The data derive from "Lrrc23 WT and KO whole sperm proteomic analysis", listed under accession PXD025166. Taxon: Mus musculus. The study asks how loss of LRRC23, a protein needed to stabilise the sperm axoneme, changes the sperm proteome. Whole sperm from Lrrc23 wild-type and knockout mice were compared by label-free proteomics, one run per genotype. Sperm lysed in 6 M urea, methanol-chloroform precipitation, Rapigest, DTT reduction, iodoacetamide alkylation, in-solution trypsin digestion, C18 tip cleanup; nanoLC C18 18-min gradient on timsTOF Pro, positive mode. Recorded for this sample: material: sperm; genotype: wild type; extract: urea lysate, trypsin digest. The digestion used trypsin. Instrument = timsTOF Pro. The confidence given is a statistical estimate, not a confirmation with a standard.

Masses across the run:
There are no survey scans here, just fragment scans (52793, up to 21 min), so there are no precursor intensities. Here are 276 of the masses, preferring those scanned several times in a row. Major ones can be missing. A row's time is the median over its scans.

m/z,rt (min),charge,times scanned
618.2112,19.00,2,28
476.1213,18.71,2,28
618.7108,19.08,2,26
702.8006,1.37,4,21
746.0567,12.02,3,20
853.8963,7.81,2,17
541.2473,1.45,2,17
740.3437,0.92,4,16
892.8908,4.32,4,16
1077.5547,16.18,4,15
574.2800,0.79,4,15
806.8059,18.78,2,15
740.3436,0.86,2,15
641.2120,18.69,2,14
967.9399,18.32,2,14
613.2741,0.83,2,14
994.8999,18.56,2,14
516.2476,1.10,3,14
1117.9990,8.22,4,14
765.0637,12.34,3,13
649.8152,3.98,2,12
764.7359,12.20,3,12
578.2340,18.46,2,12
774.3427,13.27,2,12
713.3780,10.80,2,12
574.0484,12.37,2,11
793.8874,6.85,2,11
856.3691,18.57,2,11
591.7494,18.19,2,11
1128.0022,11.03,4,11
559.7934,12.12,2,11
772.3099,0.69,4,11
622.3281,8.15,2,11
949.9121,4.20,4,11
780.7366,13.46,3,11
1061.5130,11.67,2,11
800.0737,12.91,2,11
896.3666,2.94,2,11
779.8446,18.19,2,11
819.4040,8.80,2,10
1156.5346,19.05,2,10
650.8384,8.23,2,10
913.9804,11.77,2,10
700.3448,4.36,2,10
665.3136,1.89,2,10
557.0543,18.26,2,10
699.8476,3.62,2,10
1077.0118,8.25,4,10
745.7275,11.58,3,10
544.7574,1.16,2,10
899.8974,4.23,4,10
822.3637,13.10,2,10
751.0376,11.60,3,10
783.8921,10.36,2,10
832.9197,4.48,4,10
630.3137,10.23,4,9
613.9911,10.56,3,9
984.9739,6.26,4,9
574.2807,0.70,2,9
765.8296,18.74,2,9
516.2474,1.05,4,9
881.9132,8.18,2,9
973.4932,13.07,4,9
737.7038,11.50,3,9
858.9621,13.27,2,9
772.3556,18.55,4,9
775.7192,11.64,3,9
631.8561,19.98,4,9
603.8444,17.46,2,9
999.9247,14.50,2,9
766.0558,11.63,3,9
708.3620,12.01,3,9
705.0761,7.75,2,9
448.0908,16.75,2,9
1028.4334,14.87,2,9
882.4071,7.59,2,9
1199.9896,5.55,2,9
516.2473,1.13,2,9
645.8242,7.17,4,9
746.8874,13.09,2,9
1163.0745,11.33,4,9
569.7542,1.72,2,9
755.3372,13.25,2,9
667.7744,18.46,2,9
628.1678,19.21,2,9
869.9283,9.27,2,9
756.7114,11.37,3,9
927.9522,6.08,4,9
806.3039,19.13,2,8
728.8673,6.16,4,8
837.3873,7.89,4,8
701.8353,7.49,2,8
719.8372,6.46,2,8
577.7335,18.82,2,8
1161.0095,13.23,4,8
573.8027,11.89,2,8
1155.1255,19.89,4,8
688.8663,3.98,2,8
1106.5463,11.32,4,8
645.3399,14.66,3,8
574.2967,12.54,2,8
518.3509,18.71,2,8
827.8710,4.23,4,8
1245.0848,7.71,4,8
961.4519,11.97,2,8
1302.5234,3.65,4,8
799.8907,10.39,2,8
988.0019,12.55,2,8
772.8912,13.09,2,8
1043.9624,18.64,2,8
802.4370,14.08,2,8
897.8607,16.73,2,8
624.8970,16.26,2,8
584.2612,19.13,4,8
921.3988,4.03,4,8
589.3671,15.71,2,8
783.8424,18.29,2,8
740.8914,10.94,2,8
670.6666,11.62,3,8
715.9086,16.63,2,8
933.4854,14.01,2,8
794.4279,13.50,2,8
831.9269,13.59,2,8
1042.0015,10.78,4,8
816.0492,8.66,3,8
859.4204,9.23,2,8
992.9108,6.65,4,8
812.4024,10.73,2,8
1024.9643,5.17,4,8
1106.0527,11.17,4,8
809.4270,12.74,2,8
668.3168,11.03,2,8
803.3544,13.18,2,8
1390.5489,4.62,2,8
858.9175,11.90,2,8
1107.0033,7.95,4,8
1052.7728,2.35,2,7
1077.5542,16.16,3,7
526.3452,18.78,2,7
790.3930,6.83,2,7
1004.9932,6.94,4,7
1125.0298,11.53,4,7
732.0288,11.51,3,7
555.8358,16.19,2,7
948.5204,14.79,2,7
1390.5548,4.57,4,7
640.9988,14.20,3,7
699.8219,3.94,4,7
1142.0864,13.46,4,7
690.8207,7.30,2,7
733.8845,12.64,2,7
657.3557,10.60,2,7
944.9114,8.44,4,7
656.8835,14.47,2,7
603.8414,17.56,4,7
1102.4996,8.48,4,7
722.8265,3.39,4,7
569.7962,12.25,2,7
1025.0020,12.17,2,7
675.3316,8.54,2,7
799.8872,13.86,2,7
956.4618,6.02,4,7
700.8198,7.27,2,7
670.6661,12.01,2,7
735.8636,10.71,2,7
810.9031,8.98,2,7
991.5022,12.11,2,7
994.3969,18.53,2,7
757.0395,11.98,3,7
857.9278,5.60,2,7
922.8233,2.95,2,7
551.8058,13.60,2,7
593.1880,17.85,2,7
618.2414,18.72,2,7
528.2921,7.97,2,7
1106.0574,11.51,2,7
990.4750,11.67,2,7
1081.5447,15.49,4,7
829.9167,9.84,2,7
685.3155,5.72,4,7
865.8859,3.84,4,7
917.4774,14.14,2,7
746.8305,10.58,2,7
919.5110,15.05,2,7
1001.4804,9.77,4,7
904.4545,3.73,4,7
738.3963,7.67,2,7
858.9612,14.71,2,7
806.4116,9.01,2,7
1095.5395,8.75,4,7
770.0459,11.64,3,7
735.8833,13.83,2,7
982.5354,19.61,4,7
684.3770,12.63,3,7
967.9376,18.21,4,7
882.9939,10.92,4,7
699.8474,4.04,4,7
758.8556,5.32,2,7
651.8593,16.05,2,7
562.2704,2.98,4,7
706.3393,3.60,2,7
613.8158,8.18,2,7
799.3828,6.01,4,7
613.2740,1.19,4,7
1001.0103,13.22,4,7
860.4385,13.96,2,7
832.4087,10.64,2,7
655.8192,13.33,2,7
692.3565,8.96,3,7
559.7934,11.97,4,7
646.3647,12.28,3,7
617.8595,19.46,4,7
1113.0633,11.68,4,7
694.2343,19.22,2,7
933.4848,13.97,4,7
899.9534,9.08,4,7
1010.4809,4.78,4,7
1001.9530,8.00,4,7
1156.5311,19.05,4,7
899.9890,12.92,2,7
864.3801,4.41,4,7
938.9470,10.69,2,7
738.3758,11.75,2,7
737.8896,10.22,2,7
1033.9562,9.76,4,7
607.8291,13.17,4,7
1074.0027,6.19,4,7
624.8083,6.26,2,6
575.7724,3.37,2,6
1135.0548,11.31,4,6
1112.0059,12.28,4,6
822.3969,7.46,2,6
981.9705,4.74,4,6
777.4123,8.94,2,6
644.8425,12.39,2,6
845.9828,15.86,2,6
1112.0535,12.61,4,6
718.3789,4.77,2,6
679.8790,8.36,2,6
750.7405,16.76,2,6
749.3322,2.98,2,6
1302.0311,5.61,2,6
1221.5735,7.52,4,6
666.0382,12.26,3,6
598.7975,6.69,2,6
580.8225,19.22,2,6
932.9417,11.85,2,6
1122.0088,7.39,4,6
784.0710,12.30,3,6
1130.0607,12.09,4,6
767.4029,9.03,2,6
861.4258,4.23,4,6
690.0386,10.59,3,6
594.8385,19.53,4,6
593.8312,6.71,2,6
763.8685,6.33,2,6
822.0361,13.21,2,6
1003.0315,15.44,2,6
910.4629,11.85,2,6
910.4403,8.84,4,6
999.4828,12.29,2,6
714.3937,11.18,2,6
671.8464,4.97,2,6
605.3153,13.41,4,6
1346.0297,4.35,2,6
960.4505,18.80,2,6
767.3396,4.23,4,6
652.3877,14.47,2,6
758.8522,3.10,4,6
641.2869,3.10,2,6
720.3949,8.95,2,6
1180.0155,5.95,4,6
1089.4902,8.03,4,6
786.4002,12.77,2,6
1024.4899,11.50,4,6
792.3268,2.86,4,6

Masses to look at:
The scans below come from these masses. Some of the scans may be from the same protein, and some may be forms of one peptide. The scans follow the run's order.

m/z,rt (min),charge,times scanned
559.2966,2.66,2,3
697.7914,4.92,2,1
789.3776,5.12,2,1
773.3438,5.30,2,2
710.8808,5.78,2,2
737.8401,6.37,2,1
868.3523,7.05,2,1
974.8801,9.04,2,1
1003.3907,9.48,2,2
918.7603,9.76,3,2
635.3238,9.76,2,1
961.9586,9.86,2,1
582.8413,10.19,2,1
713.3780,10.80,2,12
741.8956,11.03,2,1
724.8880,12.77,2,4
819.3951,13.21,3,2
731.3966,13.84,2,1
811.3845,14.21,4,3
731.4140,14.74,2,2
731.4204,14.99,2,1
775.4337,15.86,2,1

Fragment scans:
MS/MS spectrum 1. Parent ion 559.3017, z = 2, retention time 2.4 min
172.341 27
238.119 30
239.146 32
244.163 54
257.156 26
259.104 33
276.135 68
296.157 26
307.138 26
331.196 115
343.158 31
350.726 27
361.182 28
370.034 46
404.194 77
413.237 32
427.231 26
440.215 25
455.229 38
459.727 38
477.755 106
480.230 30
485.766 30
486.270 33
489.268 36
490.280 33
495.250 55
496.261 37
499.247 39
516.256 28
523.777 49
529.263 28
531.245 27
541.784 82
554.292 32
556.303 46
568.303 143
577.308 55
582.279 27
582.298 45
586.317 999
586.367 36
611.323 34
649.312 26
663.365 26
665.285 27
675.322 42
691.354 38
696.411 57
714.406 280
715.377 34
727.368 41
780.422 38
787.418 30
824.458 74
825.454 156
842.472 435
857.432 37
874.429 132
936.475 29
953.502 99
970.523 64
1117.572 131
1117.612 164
Annotated peaks: 244.163 is y2, 259.104 is b2-NH3, 276.135 is b2, 331.196 is y3, 343.158 is int. PGTS, 404.194 is b3, 440.215 is int. PGTSP, 485.766 is y9(2+), 486.270 is y9(2+) iso1, 489.268 is y5, 568.303 is y6-H2O, 586.317 is y6, 611.323 is b5-H2O, 696.411 is y7-H2O, 714.406 is y7, 787.418 is b7, 824.458 is y8-H2O, 825.454 is y8-NH3, 842.472 is y8, 874.429 is b8, 953.502 is b9-H2O, 970.523 is y9
ID: FQQKPGTSPK (99%)
Protein: a variant or close relative of Anti-lox-1 15C4 light chain (A0A097PUG4)

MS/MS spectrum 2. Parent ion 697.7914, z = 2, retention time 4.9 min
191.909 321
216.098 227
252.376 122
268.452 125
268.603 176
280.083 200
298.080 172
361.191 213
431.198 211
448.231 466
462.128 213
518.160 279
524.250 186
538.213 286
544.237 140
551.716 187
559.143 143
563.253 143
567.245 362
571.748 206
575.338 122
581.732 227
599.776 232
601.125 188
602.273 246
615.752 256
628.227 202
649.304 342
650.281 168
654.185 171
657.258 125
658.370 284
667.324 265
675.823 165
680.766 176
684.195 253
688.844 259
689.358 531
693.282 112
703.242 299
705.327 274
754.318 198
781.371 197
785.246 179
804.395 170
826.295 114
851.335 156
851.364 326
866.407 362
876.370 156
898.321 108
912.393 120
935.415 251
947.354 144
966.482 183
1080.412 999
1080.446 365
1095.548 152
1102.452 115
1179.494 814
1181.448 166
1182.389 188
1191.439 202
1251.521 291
Annotated peaks: 216.098 is b2, 431.198 is y3-NH3, 448.231 is y3, 544.237 is b5, 563.253 is y4, 581.732 is y9-NH3(2+), 851.335 is y6, 947.354 is b8, 1080.412 is y8, 1179.494 is y9
ID: [Carbamidomethyl]-SAVDNC[Carbamidomethyl]QDSWR (45%)
Protein: 6-phosphogluconate dehydrogenase, decarboxylating (Pgd, Q9DCD0), if the peptide is right

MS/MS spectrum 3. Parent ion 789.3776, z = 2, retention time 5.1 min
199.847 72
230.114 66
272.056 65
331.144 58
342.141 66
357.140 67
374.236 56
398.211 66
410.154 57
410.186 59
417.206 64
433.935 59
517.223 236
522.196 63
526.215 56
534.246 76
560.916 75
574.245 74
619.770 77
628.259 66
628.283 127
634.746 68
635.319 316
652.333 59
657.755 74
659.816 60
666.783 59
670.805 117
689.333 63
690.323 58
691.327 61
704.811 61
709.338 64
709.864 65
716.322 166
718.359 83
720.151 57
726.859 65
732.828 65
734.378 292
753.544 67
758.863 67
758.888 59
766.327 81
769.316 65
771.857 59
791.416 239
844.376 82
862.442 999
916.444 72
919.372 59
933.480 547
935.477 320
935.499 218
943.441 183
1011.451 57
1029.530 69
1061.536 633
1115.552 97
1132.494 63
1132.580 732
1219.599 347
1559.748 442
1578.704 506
Annotated peaks: 230.114 is b3, 374.236 is y3, 517.223 is b6, 628.259 is b7-NH3, 635.319 is y5, 709.338 is y13-H2O(2+), 716.322 is b8, 718.359 is y13(2+), 734.378 is y6, 844.376 is b9, 862.442 is y7, 916.444 is y8-NH3, 933.480 is y8, 943.441 is b10, 1061.536 is y9, 1115.552 is y10-NH3, 1132.580 is y10, 1219.599 is y11
ID: AASESAQAQVC[Carbamidomethyl]TNIK (99%)
Protein: Septin-14 (Septin14, Q9DA97)

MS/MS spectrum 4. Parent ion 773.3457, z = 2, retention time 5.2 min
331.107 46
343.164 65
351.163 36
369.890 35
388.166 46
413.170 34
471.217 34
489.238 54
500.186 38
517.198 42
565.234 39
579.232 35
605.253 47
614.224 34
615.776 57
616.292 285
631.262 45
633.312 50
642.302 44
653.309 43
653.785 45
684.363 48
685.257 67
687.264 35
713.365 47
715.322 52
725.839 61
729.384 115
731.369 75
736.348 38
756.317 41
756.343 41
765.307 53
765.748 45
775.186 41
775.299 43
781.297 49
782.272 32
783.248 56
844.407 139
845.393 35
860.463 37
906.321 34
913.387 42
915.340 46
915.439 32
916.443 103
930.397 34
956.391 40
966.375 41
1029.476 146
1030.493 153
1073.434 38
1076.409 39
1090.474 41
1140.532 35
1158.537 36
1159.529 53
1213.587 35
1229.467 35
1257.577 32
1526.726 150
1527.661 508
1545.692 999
Annotated peaks: 343.164 is int. VEN, 388.166 is b3, 500.186 is b4-NH3, 517.198 is b4, 614.224 is b5-NH3, 616.292 is y5, 631.262 is b5, 685.257 is b6-NH3, 729.384 is y6, 844.407 is y7, 913.387 is b8-NH3, 915.439 is y8, 930.397 is b8, 1029.476 is y9, 1140.532 is y10-H2O, 1158.537 is y10, 1257.577 is y11, 1545.692 is p
ID: QC[Carbamidomethyl]VENADLPE[Carbamidomethyl]GEK (35%) / QC[Carbamidomethyl]VENADLPEGE[Carbamidomethyl]K (35%)
These differ only in where the modification sits.
Protein: 26S proteasome non-ATPase regulatory subunit 1 (Psmd1, Q3TXS7), if the peptide is right

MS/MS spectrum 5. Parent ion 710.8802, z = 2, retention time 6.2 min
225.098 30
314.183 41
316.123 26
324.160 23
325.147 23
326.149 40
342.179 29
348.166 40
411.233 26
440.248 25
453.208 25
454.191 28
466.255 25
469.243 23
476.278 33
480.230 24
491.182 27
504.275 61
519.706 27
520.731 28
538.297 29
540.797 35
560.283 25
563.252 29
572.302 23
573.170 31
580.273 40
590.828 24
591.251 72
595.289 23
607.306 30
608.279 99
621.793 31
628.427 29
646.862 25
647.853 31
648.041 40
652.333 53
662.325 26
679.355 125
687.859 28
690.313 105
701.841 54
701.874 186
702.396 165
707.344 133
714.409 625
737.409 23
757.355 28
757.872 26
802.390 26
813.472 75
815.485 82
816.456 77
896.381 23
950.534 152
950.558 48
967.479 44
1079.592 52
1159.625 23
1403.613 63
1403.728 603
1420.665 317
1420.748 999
Annotated peaks: 225.098 is b2-H2O, 314.183 is a3, 325.147 is b3-NH3, 342.179 is b3, 453.208 is b4-H2O, 454.191 is b4-NH3, 504.275 is y4, 591.251 is b5-NH3, 608.279 is b5, 646.862 is y11(2+), 690.313 is b6-NH3, 701.874 is p-H2O(2+), 707.344 is b6, 714.409 is y6, 813.472 is y7, 950.534 is y8, 1079.592 is y9, 1420.748 is p
ID: QNVEHVPLTLDR (99%)
Protein: Proteasome subunit beta type-1 (Psmb1, O09061)

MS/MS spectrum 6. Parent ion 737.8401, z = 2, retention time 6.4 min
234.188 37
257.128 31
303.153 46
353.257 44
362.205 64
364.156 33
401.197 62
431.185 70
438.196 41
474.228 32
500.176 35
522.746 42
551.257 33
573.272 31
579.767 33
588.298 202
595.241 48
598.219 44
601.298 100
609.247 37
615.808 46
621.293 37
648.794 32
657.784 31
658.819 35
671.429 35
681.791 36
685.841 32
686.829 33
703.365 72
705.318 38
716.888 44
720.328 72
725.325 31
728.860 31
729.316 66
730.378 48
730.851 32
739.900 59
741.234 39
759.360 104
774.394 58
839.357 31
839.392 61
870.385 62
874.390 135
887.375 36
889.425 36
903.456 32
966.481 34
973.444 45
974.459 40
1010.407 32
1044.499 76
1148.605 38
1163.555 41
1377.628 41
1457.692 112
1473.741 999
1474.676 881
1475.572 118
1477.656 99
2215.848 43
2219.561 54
Annotated peaks: 362.205 is y3, 431.185 is b4, 474.228 is y4-NH3, 522.746 is y10(2+), 588.298 is y5, 601.298 is b6, 759.360 is y7, 874.390 is y8, 887.375 is b9, 973.444 is y9, 1044.499 is y10, 1377.628 is y13, 1474.676 is p
ID: PGFEAVDGNPETNK (99%)
Protein: Golgi-specific brefeldin A-resistance guanine nucleotide exchange factor 1 (Gbf1, Q6DFZ1)

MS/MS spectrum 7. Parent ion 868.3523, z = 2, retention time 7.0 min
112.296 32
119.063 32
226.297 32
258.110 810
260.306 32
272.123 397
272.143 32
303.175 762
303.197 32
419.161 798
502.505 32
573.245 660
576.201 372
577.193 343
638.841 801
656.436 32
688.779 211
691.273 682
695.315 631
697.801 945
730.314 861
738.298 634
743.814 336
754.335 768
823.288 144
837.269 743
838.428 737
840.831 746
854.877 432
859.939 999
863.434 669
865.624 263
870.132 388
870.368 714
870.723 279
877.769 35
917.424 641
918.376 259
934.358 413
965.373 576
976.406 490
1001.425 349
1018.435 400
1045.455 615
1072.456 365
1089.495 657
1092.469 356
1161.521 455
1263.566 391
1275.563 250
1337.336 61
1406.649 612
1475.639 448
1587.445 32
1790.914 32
Annotated peaks: 303.175 is y2, 576.201 is b5, 754.335 is y5, 1001.425 is y7-NH3, 1018.435 is y7, 1072.456 is y8-NH3, 1089.495 is y8, 1275.563 is y10, 1475.639 is y12
ID: MEAEDAATYYC[Carbamidomethyl]QQR (99%)
Protein: a variant or close relative of Anti-lox-1 15C4 light chain (A0A097PUG4)

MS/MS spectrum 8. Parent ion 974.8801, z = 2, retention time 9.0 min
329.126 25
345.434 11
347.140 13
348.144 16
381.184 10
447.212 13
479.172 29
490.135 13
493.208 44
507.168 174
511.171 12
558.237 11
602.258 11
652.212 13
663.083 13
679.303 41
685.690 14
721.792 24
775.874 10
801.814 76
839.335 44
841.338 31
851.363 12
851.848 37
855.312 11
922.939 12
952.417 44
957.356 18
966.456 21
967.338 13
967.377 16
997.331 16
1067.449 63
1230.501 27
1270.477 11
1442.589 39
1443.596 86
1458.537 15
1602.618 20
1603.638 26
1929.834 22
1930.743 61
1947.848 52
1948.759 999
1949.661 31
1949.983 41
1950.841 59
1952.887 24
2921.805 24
Annotated peaks: 329.126 is b3-H2O, 347.140 is b3, 479.172 is a4, 493.208 is y4, 507.168 is b4, 679.303 is y6, 721.792 is y12(2+), 801.814 is y13(2+), 839.335 is y7, 851.363 is y14(2+), 952.417 is y8, 997.331 is b8, 1067.449 is y9, 1230.501 is y10, 1270.477 is b10, 1442.589 is y12, 1602.618 is y13, 1948.759 is p
ID: C[Carbamidomethyl]SVC[Carbamidomethyl]PDYDLC[Carbamidomethyl]SVC[Carbamidomethyl]EGK (99%)
Protein: Sequestosome-1 (Sqstm1, Q64337)

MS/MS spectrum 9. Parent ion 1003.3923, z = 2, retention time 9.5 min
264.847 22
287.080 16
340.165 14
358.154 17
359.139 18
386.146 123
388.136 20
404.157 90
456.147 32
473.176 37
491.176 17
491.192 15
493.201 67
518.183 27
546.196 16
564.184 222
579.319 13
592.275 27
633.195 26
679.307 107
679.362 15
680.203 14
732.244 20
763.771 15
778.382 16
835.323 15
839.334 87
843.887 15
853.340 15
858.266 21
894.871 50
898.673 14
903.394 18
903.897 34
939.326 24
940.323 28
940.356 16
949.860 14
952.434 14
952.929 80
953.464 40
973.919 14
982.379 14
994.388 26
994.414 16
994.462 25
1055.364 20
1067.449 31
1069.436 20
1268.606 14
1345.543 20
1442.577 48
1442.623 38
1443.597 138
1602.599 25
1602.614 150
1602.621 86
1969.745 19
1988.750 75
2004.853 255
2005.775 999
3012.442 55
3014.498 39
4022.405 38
Compared with scan 8, the neutral mass is about 57.02 Da heavier. The peaks in common include scan 8's y4, y6, y7, y8, y9, y12 and y13. Shifted by that mass: scan 8's b3 to 404.157, b4 to 564.184.
Annotated peaks: 287.080 is b2-H2O, 386.146 is b3-H2O, 404.157 is b3, 491.176 is int. PDYD, 493.201 is y4, 564.184 is b4, 592.275 is y5, 679.307 is y6, 839.334 is y7, 894.871 is y15(2+), 939.326 is b7, 940.323 is b7 iso1, 952.434 is y8, 994.388 is p-H2O(2+), 1067.449 is y9, 1345.543 is y11, 1442.577 is y12, 1602.621 is y13, 2005.775 is p
ID: [Carbamidomethyl]-C[Carbamidomethyl]SVC[Carbamidomethyl]PDYDLC[Carbamidomethyl]SVC[Carbamidomethyl]EGK (90%)
Protein: Sequestosome-1 (Sqstm1, Q64337)

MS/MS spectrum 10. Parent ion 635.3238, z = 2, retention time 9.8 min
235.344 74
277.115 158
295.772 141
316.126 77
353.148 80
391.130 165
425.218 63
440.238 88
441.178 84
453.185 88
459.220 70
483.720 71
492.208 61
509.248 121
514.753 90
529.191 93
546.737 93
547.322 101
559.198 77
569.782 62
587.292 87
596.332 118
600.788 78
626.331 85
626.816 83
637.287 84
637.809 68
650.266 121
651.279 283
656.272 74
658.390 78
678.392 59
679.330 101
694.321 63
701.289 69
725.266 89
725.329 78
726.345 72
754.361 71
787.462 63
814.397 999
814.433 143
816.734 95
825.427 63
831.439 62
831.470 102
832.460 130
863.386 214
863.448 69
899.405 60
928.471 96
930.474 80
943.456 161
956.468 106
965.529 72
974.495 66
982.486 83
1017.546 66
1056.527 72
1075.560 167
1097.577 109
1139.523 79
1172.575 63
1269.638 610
Annotated peaks: 626.331 is p-H2O(2+), 626.816 is p-NH3(2+), 650.266 is b6, 814.433 is y7-NH3, 831.470 is y7, 863.386 is b8, 928.471 is y8-H2O, 1075.560 is y9, 1172.575 is y10, 1269.638 is p
ID: PPEDPNVNFLK (65%)
Protein: Sequestosome-1 (Sqstm1, Q64337), if the peptide is right

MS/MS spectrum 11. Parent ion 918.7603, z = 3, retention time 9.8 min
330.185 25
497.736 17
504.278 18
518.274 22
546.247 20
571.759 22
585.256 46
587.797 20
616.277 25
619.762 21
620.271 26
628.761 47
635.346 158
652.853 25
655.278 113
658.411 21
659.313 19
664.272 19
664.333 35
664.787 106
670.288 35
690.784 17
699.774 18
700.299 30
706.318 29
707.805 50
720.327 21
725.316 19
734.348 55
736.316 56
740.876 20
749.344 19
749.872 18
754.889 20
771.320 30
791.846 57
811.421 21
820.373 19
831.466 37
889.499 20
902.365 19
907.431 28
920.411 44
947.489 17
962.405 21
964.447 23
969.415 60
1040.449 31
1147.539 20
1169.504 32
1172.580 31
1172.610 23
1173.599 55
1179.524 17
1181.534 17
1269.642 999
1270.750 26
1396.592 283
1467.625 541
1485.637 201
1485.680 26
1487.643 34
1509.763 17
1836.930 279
Annotated peaks: 504.278 is y4-NH3, 585.256 is b11(2+), 619.762 is b12-H2O(2+), 628.761 is b12(2+), 655.278 is b13-H2O(2+), 707.805 is b14(2+), 740.876 is y14-H2O(2+), 749.872 is y14(2+), 771.320 is b7, 791.846 is b16(2+), 831.466 is y7, 962.405 is b19(2+), 969.415 is b9, 1040.449 is b10, 1169.504 is b11, 1172.580 is y10, 1269.642 is y11, 1396.592 is b14-H2O, 1467.625 is b15-H2O, 1485.637 is b15
ID: [Carbamidomethyl]-AGDGRPC[Carbamidomethyl]PTAESASAPPEDPNVNFLK (20%) / AGD[Carbamidomethyl]GRPC[Carbamidomethyl]PTAESASAPPEDPNVNFLK (10%)
These differ only in where the modification sits.
Protein: Sequestosome-1 (Sqstm1, Q64337), if the peptide is right

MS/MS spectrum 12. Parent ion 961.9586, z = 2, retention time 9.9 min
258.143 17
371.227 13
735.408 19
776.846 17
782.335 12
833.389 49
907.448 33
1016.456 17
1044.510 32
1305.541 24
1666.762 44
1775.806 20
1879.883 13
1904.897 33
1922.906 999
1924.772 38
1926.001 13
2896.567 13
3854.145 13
Annotated peaks: 258.143 is b2, 371.227 is b3, 735.408 is y6, 776.846 is y14(2+), 833.389 is y15(2+), 907.448 is y8, 1016.456 is b9, 1044.510 is y9, 1922.906 is p
ID: [Carbamidomethyl]-TVIGC[Carbamidomethyl]SGFHGDC[Carbamidomethyl]LTLTK (35%)
Protein: Proteasome subunit beta type-1 (Psmb1, O09061), if the peptide is right

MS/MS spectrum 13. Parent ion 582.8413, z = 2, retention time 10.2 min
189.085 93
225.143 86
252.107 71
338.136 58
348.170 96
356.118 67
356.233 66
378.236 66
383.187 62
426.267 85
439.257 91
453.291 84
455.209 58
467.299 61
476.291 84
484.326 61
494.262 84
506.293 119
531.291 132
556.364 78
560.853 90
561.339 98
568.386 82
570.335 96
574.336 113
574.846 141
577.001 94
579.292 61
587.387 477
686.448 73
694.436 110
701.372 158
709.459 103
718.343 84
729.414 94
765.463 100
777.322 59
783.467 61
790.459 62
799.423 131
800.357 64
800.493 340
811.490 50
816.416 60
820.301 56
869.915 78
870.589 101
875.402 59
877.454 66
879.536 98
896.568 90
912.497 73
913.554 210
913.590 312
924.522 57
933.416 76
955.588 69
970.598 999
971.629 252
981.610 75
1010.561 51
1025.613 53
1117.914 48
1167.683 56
Annotated peaks: 252.107 is b2, 426.267 is int. LNVV, 574.336 is p-NH3(2+), 587.387 is y5, 686.448 is y6, 783.467 is y7-NH3, 790.459 is b7, 800.493 is y7, 896.568 is y8-NH3, 913.590 is y8, 970.598 is y9
ID: [Carbamidomethyl]-HGLNVVLISR (80%) / H[Carbamidomethyl]GLNVVLISR (10%)
These differ only in where the modification sits.
Protein: 17-beta-hydroxysteroid dehydrogenase type 3 (Hsd17b3, P70385)

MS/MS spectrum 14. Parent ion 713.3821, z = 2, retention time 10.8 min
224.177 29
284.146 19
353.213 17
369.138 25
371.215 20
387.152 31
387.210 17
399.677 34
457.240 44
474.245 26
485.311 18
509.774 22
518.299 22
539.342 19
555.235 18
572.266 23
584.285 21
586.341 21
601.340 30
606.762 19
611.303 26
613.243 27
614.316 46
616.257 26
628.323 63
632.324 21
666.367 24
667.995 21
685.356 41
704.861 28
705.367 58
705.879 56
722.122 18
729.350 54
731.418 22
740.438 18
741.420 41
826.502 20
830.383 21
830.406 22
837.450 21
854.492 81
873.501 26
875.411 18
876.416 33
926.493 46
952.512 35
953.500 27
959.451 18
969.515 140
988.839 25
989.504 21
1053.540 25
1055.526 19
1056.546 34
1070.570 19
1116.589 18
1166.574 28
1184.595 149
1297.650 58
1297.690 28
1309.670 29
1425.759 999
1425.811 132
Annotated peaks: 224.177 is b2-H2O, 353.213 is b3-H2O, 371.215 is b6(2+), 457.240 is y3, 555.235 is y4-NH3, 572.266 is y4, 584.285 is y9-NH3(2+), 611.303 is b5-NH3, 628.323 is b5, 685.356 is y5, 704.861 is p-NH3(2+), 741.420 is b6, 826.502 is a7, 837.450 is b7-NH3, 854.492 is b7, 926.493 is y7, 952.512 is b8-NH3, 969.515 is b8, 1055.526 is y8, 1116.589 is b9, 1166.574 is y9-H2O, 1184.595 is y9, 1297.650 is y10, 1425.759 is p
ID: KLEEQIIDFYK (99%)
Protein: Septin-14 (Septin14, Q9DA97)

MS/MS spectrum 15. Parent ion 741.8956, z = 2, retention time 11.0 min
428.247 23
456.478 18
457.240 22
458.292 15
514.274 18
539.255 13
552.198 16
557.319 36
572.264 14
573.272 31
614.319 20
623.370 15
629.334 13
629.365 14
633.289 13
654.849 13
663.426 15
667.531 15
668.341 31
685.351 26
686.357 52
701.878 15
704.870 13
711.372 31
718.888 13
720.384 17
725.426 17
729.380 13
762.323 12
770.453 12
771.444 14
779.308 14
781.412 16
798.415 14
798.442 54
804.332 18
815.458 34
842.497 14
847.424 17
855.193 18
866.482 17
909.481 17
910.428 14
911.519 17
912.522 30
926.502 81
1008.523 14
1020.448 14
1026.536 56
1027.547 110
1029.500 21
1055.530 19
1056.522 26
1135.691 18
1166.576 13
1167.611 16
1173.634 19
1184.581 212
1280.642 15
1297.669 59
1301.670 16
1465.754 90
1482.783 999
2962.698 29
Relative to scan 14, this peptide measures about 57.03 Da heavier. Shared peaks include that scan's y3, y4, y7, y8, y9 and y10. Moved by the same mass: that scan's b5 to 685.351, b6 to 798.442, b7 to 911.519, b8 to 1026.536, b9 to 1173.634.
Annotated peaks: 428.247 is b3, 457.240 is y3, 572.264 is y4, 668.341 is y5-NH3, 685.351 is b5, 781.412 is b6-NH3, 798.442 is b6, 909.481 is y7-NH3, 911.519 is b7, 926.502 is y7, 1008.523 is b8-H2O, 1026.536 is b8, 1055.530 is y8, 1166.576 is y9-H2O, 1173.634 is b9, 1184.581 is y9, 1280.642 is y10-NH3, 1297.669 is y10, 1482.783 is p
ID: [Carbamidomethyl]-KLEEQIIDFYK (80%) / K[Carbamidomethyl]LEEQIIDFYK (5%)
These differ only in where the modification sits.
Protein: Septin-14 (Septin14, Q9DA97)

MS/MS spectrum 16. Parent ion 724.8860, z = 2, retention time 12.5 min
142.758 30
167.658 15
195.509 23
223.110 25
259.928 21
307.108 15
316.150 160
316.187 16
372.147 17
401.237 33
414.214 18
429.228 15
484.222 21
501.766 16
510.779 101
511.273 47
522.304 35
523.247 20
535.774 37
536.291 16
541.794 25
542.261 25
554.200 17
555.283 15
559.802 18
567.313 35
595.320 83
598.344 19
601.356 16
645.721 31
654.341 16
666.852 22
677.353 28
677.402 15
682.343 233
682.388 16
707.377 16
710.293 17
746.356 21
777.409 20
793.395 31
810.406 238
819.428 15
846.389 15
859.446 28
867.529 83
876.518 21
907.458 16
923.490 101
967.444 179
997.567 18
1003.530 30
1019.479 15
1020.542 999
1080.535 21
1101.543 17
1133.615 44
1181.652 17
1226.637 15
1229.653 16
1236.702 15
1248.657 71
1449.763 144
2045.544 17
Annotated peaks: 316.150 is b3, 401.237 is a4, 429.228 is b4, 501.766 is y8-H2O(2+), 510.779 is y8(2+), 567.313 is y9(2+), 907.458 is y7, 1003.530 is y8-NH3, 1020.542 is y8, 1133.615 is y9, 1248.657 is y10
ID: SLDLLTM[Carbamidomethyl]KSIDR (30%)
Protein: Septin-14 (Septin14, Q9DA97), if the peptide is right

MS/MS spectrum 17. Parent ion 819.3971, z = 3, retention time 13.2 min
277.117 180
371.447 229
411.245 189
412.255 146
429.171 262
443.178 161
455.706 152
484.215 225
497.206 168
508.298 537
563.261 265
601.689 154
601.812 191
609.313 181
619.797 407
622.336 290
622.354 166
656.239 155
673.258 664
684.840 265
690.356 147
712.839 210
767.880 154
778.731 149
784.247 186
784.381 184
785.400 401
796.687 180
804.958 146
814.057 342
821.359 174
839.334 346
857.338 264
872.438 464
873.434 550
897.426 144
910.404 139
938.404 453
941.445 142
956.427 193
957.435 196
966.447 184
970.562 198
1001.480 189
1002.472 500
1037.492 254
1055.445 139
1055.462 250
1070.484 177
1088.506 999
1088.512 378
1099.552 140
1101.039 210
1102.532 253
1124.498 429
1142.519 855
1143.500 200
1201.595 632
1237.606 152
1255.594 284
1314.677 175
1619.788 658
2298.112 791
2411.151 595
Annotated peaks: 411.245 is y3, 508.298 is y4, 622.336 is y5, 656.239 is b5-NH3, 673.258 is b5, 785.400 is y6, 839.334 is b7-H2O, 857.338 is b7, 872.438 is y7, 938.404 is b8-H2O, 956.427 is b8, 957.435 is b8 iso1, 1001.480 is y8, 1055.462 is b9, 1070.484 is y9-H2O, 1088.512 is y9, 1101.039 is y19(2+), 1124.498 is b10-H2O, 1142.519 is b10, 1201.595 is y10, 1237.606 is b11-H2O, 1255.594 is b11, 1314.677 is y11, 2298.112 is y20
ID: [Carbamidomethyl]-TPEQC[Carbamidomethyl]PSVVSLLSESYNPHVR (70%) / TPE[Carbamidomethyl]QC[Carbamidomethyl]PSVVSLLSESYNPHVR (5%)
These differ only in where the modification sits.
Protein: 26S proteasome non-ATPase regulatory subunit 1 (Psmd1, Q3TXS7), if the peptide is right

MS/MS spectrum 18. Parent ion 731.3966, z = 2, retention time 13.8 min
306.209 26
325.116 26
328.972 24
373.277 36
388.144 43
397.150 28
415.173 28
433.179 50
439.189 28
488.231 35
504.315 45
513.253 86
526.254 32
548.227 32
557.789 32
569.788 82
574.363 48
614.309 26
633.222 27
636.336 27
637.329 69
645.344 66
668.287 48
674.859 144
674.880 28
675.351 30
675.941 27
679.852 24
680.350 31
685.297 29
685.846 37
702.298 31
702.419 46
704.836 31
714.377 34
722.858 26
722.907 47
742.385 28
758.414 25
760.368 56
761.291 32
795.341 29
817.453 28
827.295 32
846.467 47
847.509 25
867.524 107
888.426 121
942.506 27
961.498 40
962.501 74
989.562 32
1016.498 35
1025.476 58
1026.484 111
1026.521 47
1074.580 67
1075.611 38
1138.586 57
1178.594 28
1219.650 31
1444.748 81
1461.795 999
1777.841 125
Annotated peaks: 513.253 is y8(2+), 569.788 is y9(2+), 574.363 is b5, 645.344 is y5, 674.859 is y11(2+), 702.419 is b6, 760.368 is y6, 817.453 is b7, 888.426 is y7, 1025.476 is y8, 1138.586 is y9, 1461.795 is p
ID: LPILHQDWLNGR (99%)

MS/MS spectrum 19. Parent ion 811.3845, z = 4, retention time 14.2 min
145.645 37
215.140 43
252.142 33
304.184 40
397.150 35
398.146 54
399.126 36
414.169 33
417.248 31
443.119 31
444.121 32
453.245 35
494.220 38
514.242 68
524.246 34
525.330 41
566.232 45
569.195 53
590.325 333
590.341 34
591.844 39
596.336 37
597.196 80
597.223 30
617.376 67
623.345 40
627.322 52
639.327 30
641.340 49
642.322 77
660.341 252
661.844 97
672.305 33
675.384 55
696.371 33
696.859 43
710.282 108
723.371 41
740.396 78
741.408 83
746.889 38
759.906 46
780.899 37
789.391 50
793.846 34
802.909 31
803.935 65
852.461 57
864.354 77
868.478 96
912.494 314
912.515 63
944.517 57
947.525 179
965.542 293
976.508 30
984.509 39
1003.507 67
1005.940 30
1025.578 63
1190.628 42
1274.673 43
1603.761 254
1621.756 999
Annotated peaks: 514.242 is y4, 590.325 is y11(2+), 627.322 is y5, 639.327 is y12-NH3(2+), 696.371 is y13(2+), 723.371 is y6-NH3, 912.494 is y8, 1025.578 is y9, 1621.756 is y15-NH3
ID: NGTAHGNSTHPM[Oxidation]HSRC[Carbamidomethyl]SPDPGLTALLSDHR selected as M+3 (40%) / N[Deamidated]GTAHGNSTHPM[Oxidation]HSRC[Carbamidomethyl]SPDPGLTALLSDHR selected as M+2 (15%)
The 1 Da shift has two readings: isotope or deamidation.
Protein: Hemopexin (Hpx, Q91X72), if the peptide is right

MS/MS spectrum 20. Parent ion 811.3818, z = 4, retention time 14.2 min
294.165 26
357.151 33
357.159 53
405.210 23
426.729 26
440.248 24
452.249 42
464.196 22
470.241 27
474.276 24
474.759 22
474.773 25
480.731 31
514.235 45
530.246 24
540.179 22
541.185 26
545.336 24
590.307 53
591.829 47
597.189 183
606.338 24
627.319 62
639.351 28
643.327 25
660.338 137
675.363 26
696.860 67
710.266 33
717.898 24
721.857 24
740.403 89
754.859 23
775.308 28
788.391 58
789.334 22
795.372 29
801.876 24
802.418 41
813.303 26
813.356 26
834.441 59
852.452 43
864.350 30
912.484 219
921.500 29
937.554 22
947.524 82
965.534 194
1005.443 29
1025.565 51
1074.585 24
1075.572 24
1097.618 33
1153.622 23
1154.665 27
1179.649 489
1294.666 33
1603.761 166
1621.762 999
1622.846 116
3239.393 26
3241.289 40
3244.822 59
Annotated peaks: 294.165 is y2-H2O, 440.248 is int. PGLTA, 514.235 is y4, 627.319 is y5, 740.403 is y6, 912.484 is y8, 1025.565 is y9, 1179.649 is y11, 1294.666 is y12, 1621.762 is y15-NH3
ID: NGTAHGNSTHPM[Oxidation]HSRC[Carbamidomethyl]SPDPGLTALLSDHR selected as M+3 (45%) / N[Deamidated]GTAHGNSTHPM[Oxidation]HSRC[Carbamidomethyl]SPDPGLTALLSDHR selected as M+2 (10%)
The 1 Da shift has two readings: isotope or deamidation.
Protein: Hemopexin (Hpx, Q91X72), if the peptide is right

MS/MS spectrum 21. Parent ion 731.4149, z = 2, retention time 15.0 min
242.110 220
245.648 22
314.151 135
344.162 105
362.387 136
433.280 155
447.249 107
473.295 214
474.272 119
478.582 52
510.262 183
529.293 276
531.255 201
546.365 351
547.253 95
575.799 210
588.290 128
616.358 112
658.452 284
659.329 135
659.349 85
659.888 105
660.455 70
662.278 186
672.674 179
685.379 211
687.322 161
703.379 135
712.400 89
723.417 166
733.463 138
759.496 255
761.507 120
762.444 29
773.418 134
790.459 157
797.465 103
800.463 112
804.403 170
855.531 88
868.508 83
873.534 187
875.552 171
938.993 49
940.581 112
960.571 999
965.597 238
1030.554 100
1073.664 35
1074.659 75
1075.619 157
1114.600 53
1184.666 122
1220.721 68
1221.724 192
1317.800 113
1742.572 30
Annotated peaks: 242.110 is b2, 658.452 is y6, 759.496 is y7, 804.403 is b7, 855.531 is y8-H2O, 873.534 is y8, 960.571 is y9, 1030.554 is b9, 1073.664 is y10, 1114.600 is b10-NH3, 1220.721 is y11, 1317.800 is y12
ID: [Carbamidomethyl]-SPFISNTIITALK (70%)
Protein: 3 beta-hydroxysteroid dehydrogenase/Delta 5-->4-isomerase type 6 (Hsd3b6, O35469), if the peptide is right

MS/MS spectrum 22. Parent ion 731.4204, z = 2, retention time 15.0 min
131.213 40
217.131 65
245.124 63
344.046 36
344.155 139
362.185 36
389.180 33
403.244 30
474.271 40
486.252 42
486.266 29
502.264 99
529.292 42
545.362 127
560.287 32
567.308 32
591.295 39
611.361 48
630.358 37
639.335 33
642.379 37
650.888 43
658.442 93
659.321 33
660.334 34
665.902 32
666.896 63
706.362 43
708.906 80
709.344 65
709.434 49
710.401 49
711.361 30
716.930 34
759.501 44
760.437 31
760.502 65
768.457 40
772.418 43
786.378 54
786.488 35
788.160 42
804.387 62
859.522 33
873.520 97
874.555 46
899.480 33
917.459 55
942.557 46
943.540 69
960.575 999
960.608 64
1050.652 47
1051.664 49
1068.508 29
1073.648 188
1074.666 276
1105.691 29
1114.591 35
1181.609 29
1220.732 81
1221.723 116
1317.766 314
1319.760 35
Annotated peaks: 389.180 is b3, 474.271 is a4, 502.264 is b4, 545.362 is y5, 650.888 is y12-NH3(2+), 658.442 is y6, 660.334 is int. PFISNT, 759.501 is y7, 786.378 is b7-H2O, 804.387 is b7, 899.480 is b8-H2O, 917.459 is b8, 942.557 is y9-H2O, 943.540 is y9-NH3, 960.575 is y9, 1073.648 is y10, 1114.591 is b10-NH3, 1220.732 is y11, 1317.766 is y12
ID: [Carbamidomethyl]-SPFISNTIITALK (90%)
Protein: 3 beta-hydroxysteroid dehydrogenase/Delta 5-->4-isomerase type 6 (Hsd3b6, O35469)

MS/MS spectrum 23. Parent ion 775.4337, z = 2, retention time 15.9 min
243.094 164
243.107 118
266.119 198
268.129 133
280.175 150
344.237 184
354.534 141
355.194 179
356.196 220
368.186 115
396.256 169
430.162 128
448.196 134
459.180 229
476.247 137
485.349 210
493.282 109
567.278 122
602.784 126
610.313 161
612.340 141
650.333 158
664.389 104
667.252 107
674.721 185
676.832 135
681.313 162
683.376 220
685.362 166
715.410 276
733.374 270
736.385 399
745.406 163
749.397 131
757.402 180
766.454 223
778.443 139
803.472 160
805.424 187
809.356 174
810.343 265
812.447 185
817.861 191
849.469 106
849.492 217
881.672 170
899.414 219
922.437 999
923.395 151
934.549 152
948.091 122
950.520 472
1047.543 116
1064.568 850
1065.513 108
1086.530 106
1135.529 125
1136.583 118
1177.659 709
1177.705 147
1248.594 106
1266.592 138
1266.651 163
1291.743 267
Annotated peaks: 355.194 is b3-H2O, 476.247 is int. NTLF, 683.376 is b6-H2O, 736.385 is y6, 849.492 is y7, 950.520 is y8, 1047.543 is y9-NH3, 1064.568 is y9, 1177.659 is y10
ID: [Carbamidomethyl]-TTLINTLFNTNLK (30%)
Protein: Septin-14 (Septin14, Q9DA97), if the peptide is right

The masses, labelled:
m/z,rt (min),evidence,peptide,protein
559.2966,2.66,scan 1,FQQKPGTSPK,a variant or close relative of Anti-lox-1 15C4 light chain (A0A097PUG4)
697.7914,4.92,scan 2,[Carbamidomethyl]-SAVDNC[Carbamidomethyl]QDSWR (only a guess),"Pgd, if the peptide is right"
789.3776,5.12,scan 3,AASESAQAQVC[Carbamidomethyl]TNIK,Septin14
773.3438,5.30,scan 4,QC[Carbamidomethyl]VENADLPE[Carbamidomethyl]GEK (only a guess),"Psmd1, if the peptide is right"
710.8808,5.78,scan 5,QNVEHVPLTLDR,Psmb1
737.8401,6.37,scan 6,PGFEAVDGNPETNK,Gbf1
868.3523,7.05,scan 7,MEAEDAATYYC[Carbamidomethyl]QQR,a variant or close relative of Anti-lox-1 15C4 light chain (A0A097PUG4)
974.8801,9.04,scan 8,C[Carbamidomethyl]SVC[Carbamidomethyl]PDYDLC[Carbamidomethyl]SVC[Carbamidomethyl]EGK,Sqstm1
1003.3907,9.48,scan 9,[Carbamidomethyl]-C[Carbamidomethyl]SVC[Carbamidomethyl]PDYDLC[Carbamidomethyl]SVC[Carbamidomethyl]EGK,Sqstm1
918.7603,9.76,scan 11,[Carbamidomethyl]-AGDGRPC[Carbamidomethyl]PTAESASAPPEDPNVNFLK (only a guess),"Sqstm1, if the peptide is right"
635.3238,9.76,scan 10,PPEDPNVNFLK (uncertain),"Sqstm1, if the peptide is right"
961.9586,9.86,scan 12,[Carbamidomethyl]-TVIGC[Carbamidomethyl]SGFHGDC[Carbamidomethyl]LTLTK (only a guess),"Psmb1, if the peptide is right"
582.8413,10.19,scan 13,[Carbamidomethyl]-HGLNVVLISR (site uncertain),Hsd17b3
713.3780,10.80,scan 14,KLEEQIIDFYK,Septin14
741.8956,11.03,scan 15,[Carbamidomethyl]-KLEEQIIDFYK (site uncertain),Septin14
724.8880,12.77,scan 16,SLDLLTM[Carbamidomethyl]KSIDR (only a guess),"Septin14, if the peptide is right"
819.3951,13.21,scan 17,[Carbamidomethyl]-TPEQC[Carbamidomethyl]PSVVSLLSESYNPHVR (uncertain),"Psmd1, if the peptide is right"
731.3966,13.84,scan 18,LPILHQDWLNGR,-
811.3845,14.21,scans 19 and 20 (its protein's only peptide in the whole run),NGTAHGNSTHPM[Oxidation]HSRC[Carbamidomethyl]SPDPGLTALLSDHR selected as M+3 (only a guess),"Hpx, if the peptide is right (rests on one peptide)"
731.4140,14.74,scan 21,[Carbamidomethyl]-SPFISNTIITALK (uncertain),"Hsd3b6, if the peptide is right"
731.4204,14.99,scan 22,[Carbamidomethyl]-SPFISNTIITALK,Hsd3b6
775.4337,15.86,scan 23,[Carbamidomethyl]-TTLINTLFNTNLK (only a guess),"Septin14, if the peptide is right"

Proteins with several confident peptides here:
- Scans 1 and 7: 2 peptides of Anti-lox-1 15C4 light chain (A0A097PUG4) or of its close relatives.
- Scans 3, 14 and 15: 2 peptides of Septin-14 (Septin14, Q9DA97). These scans cover residues 396-406 and 409-423 of its 430 residues. Scans 16 and 23 may belong here too.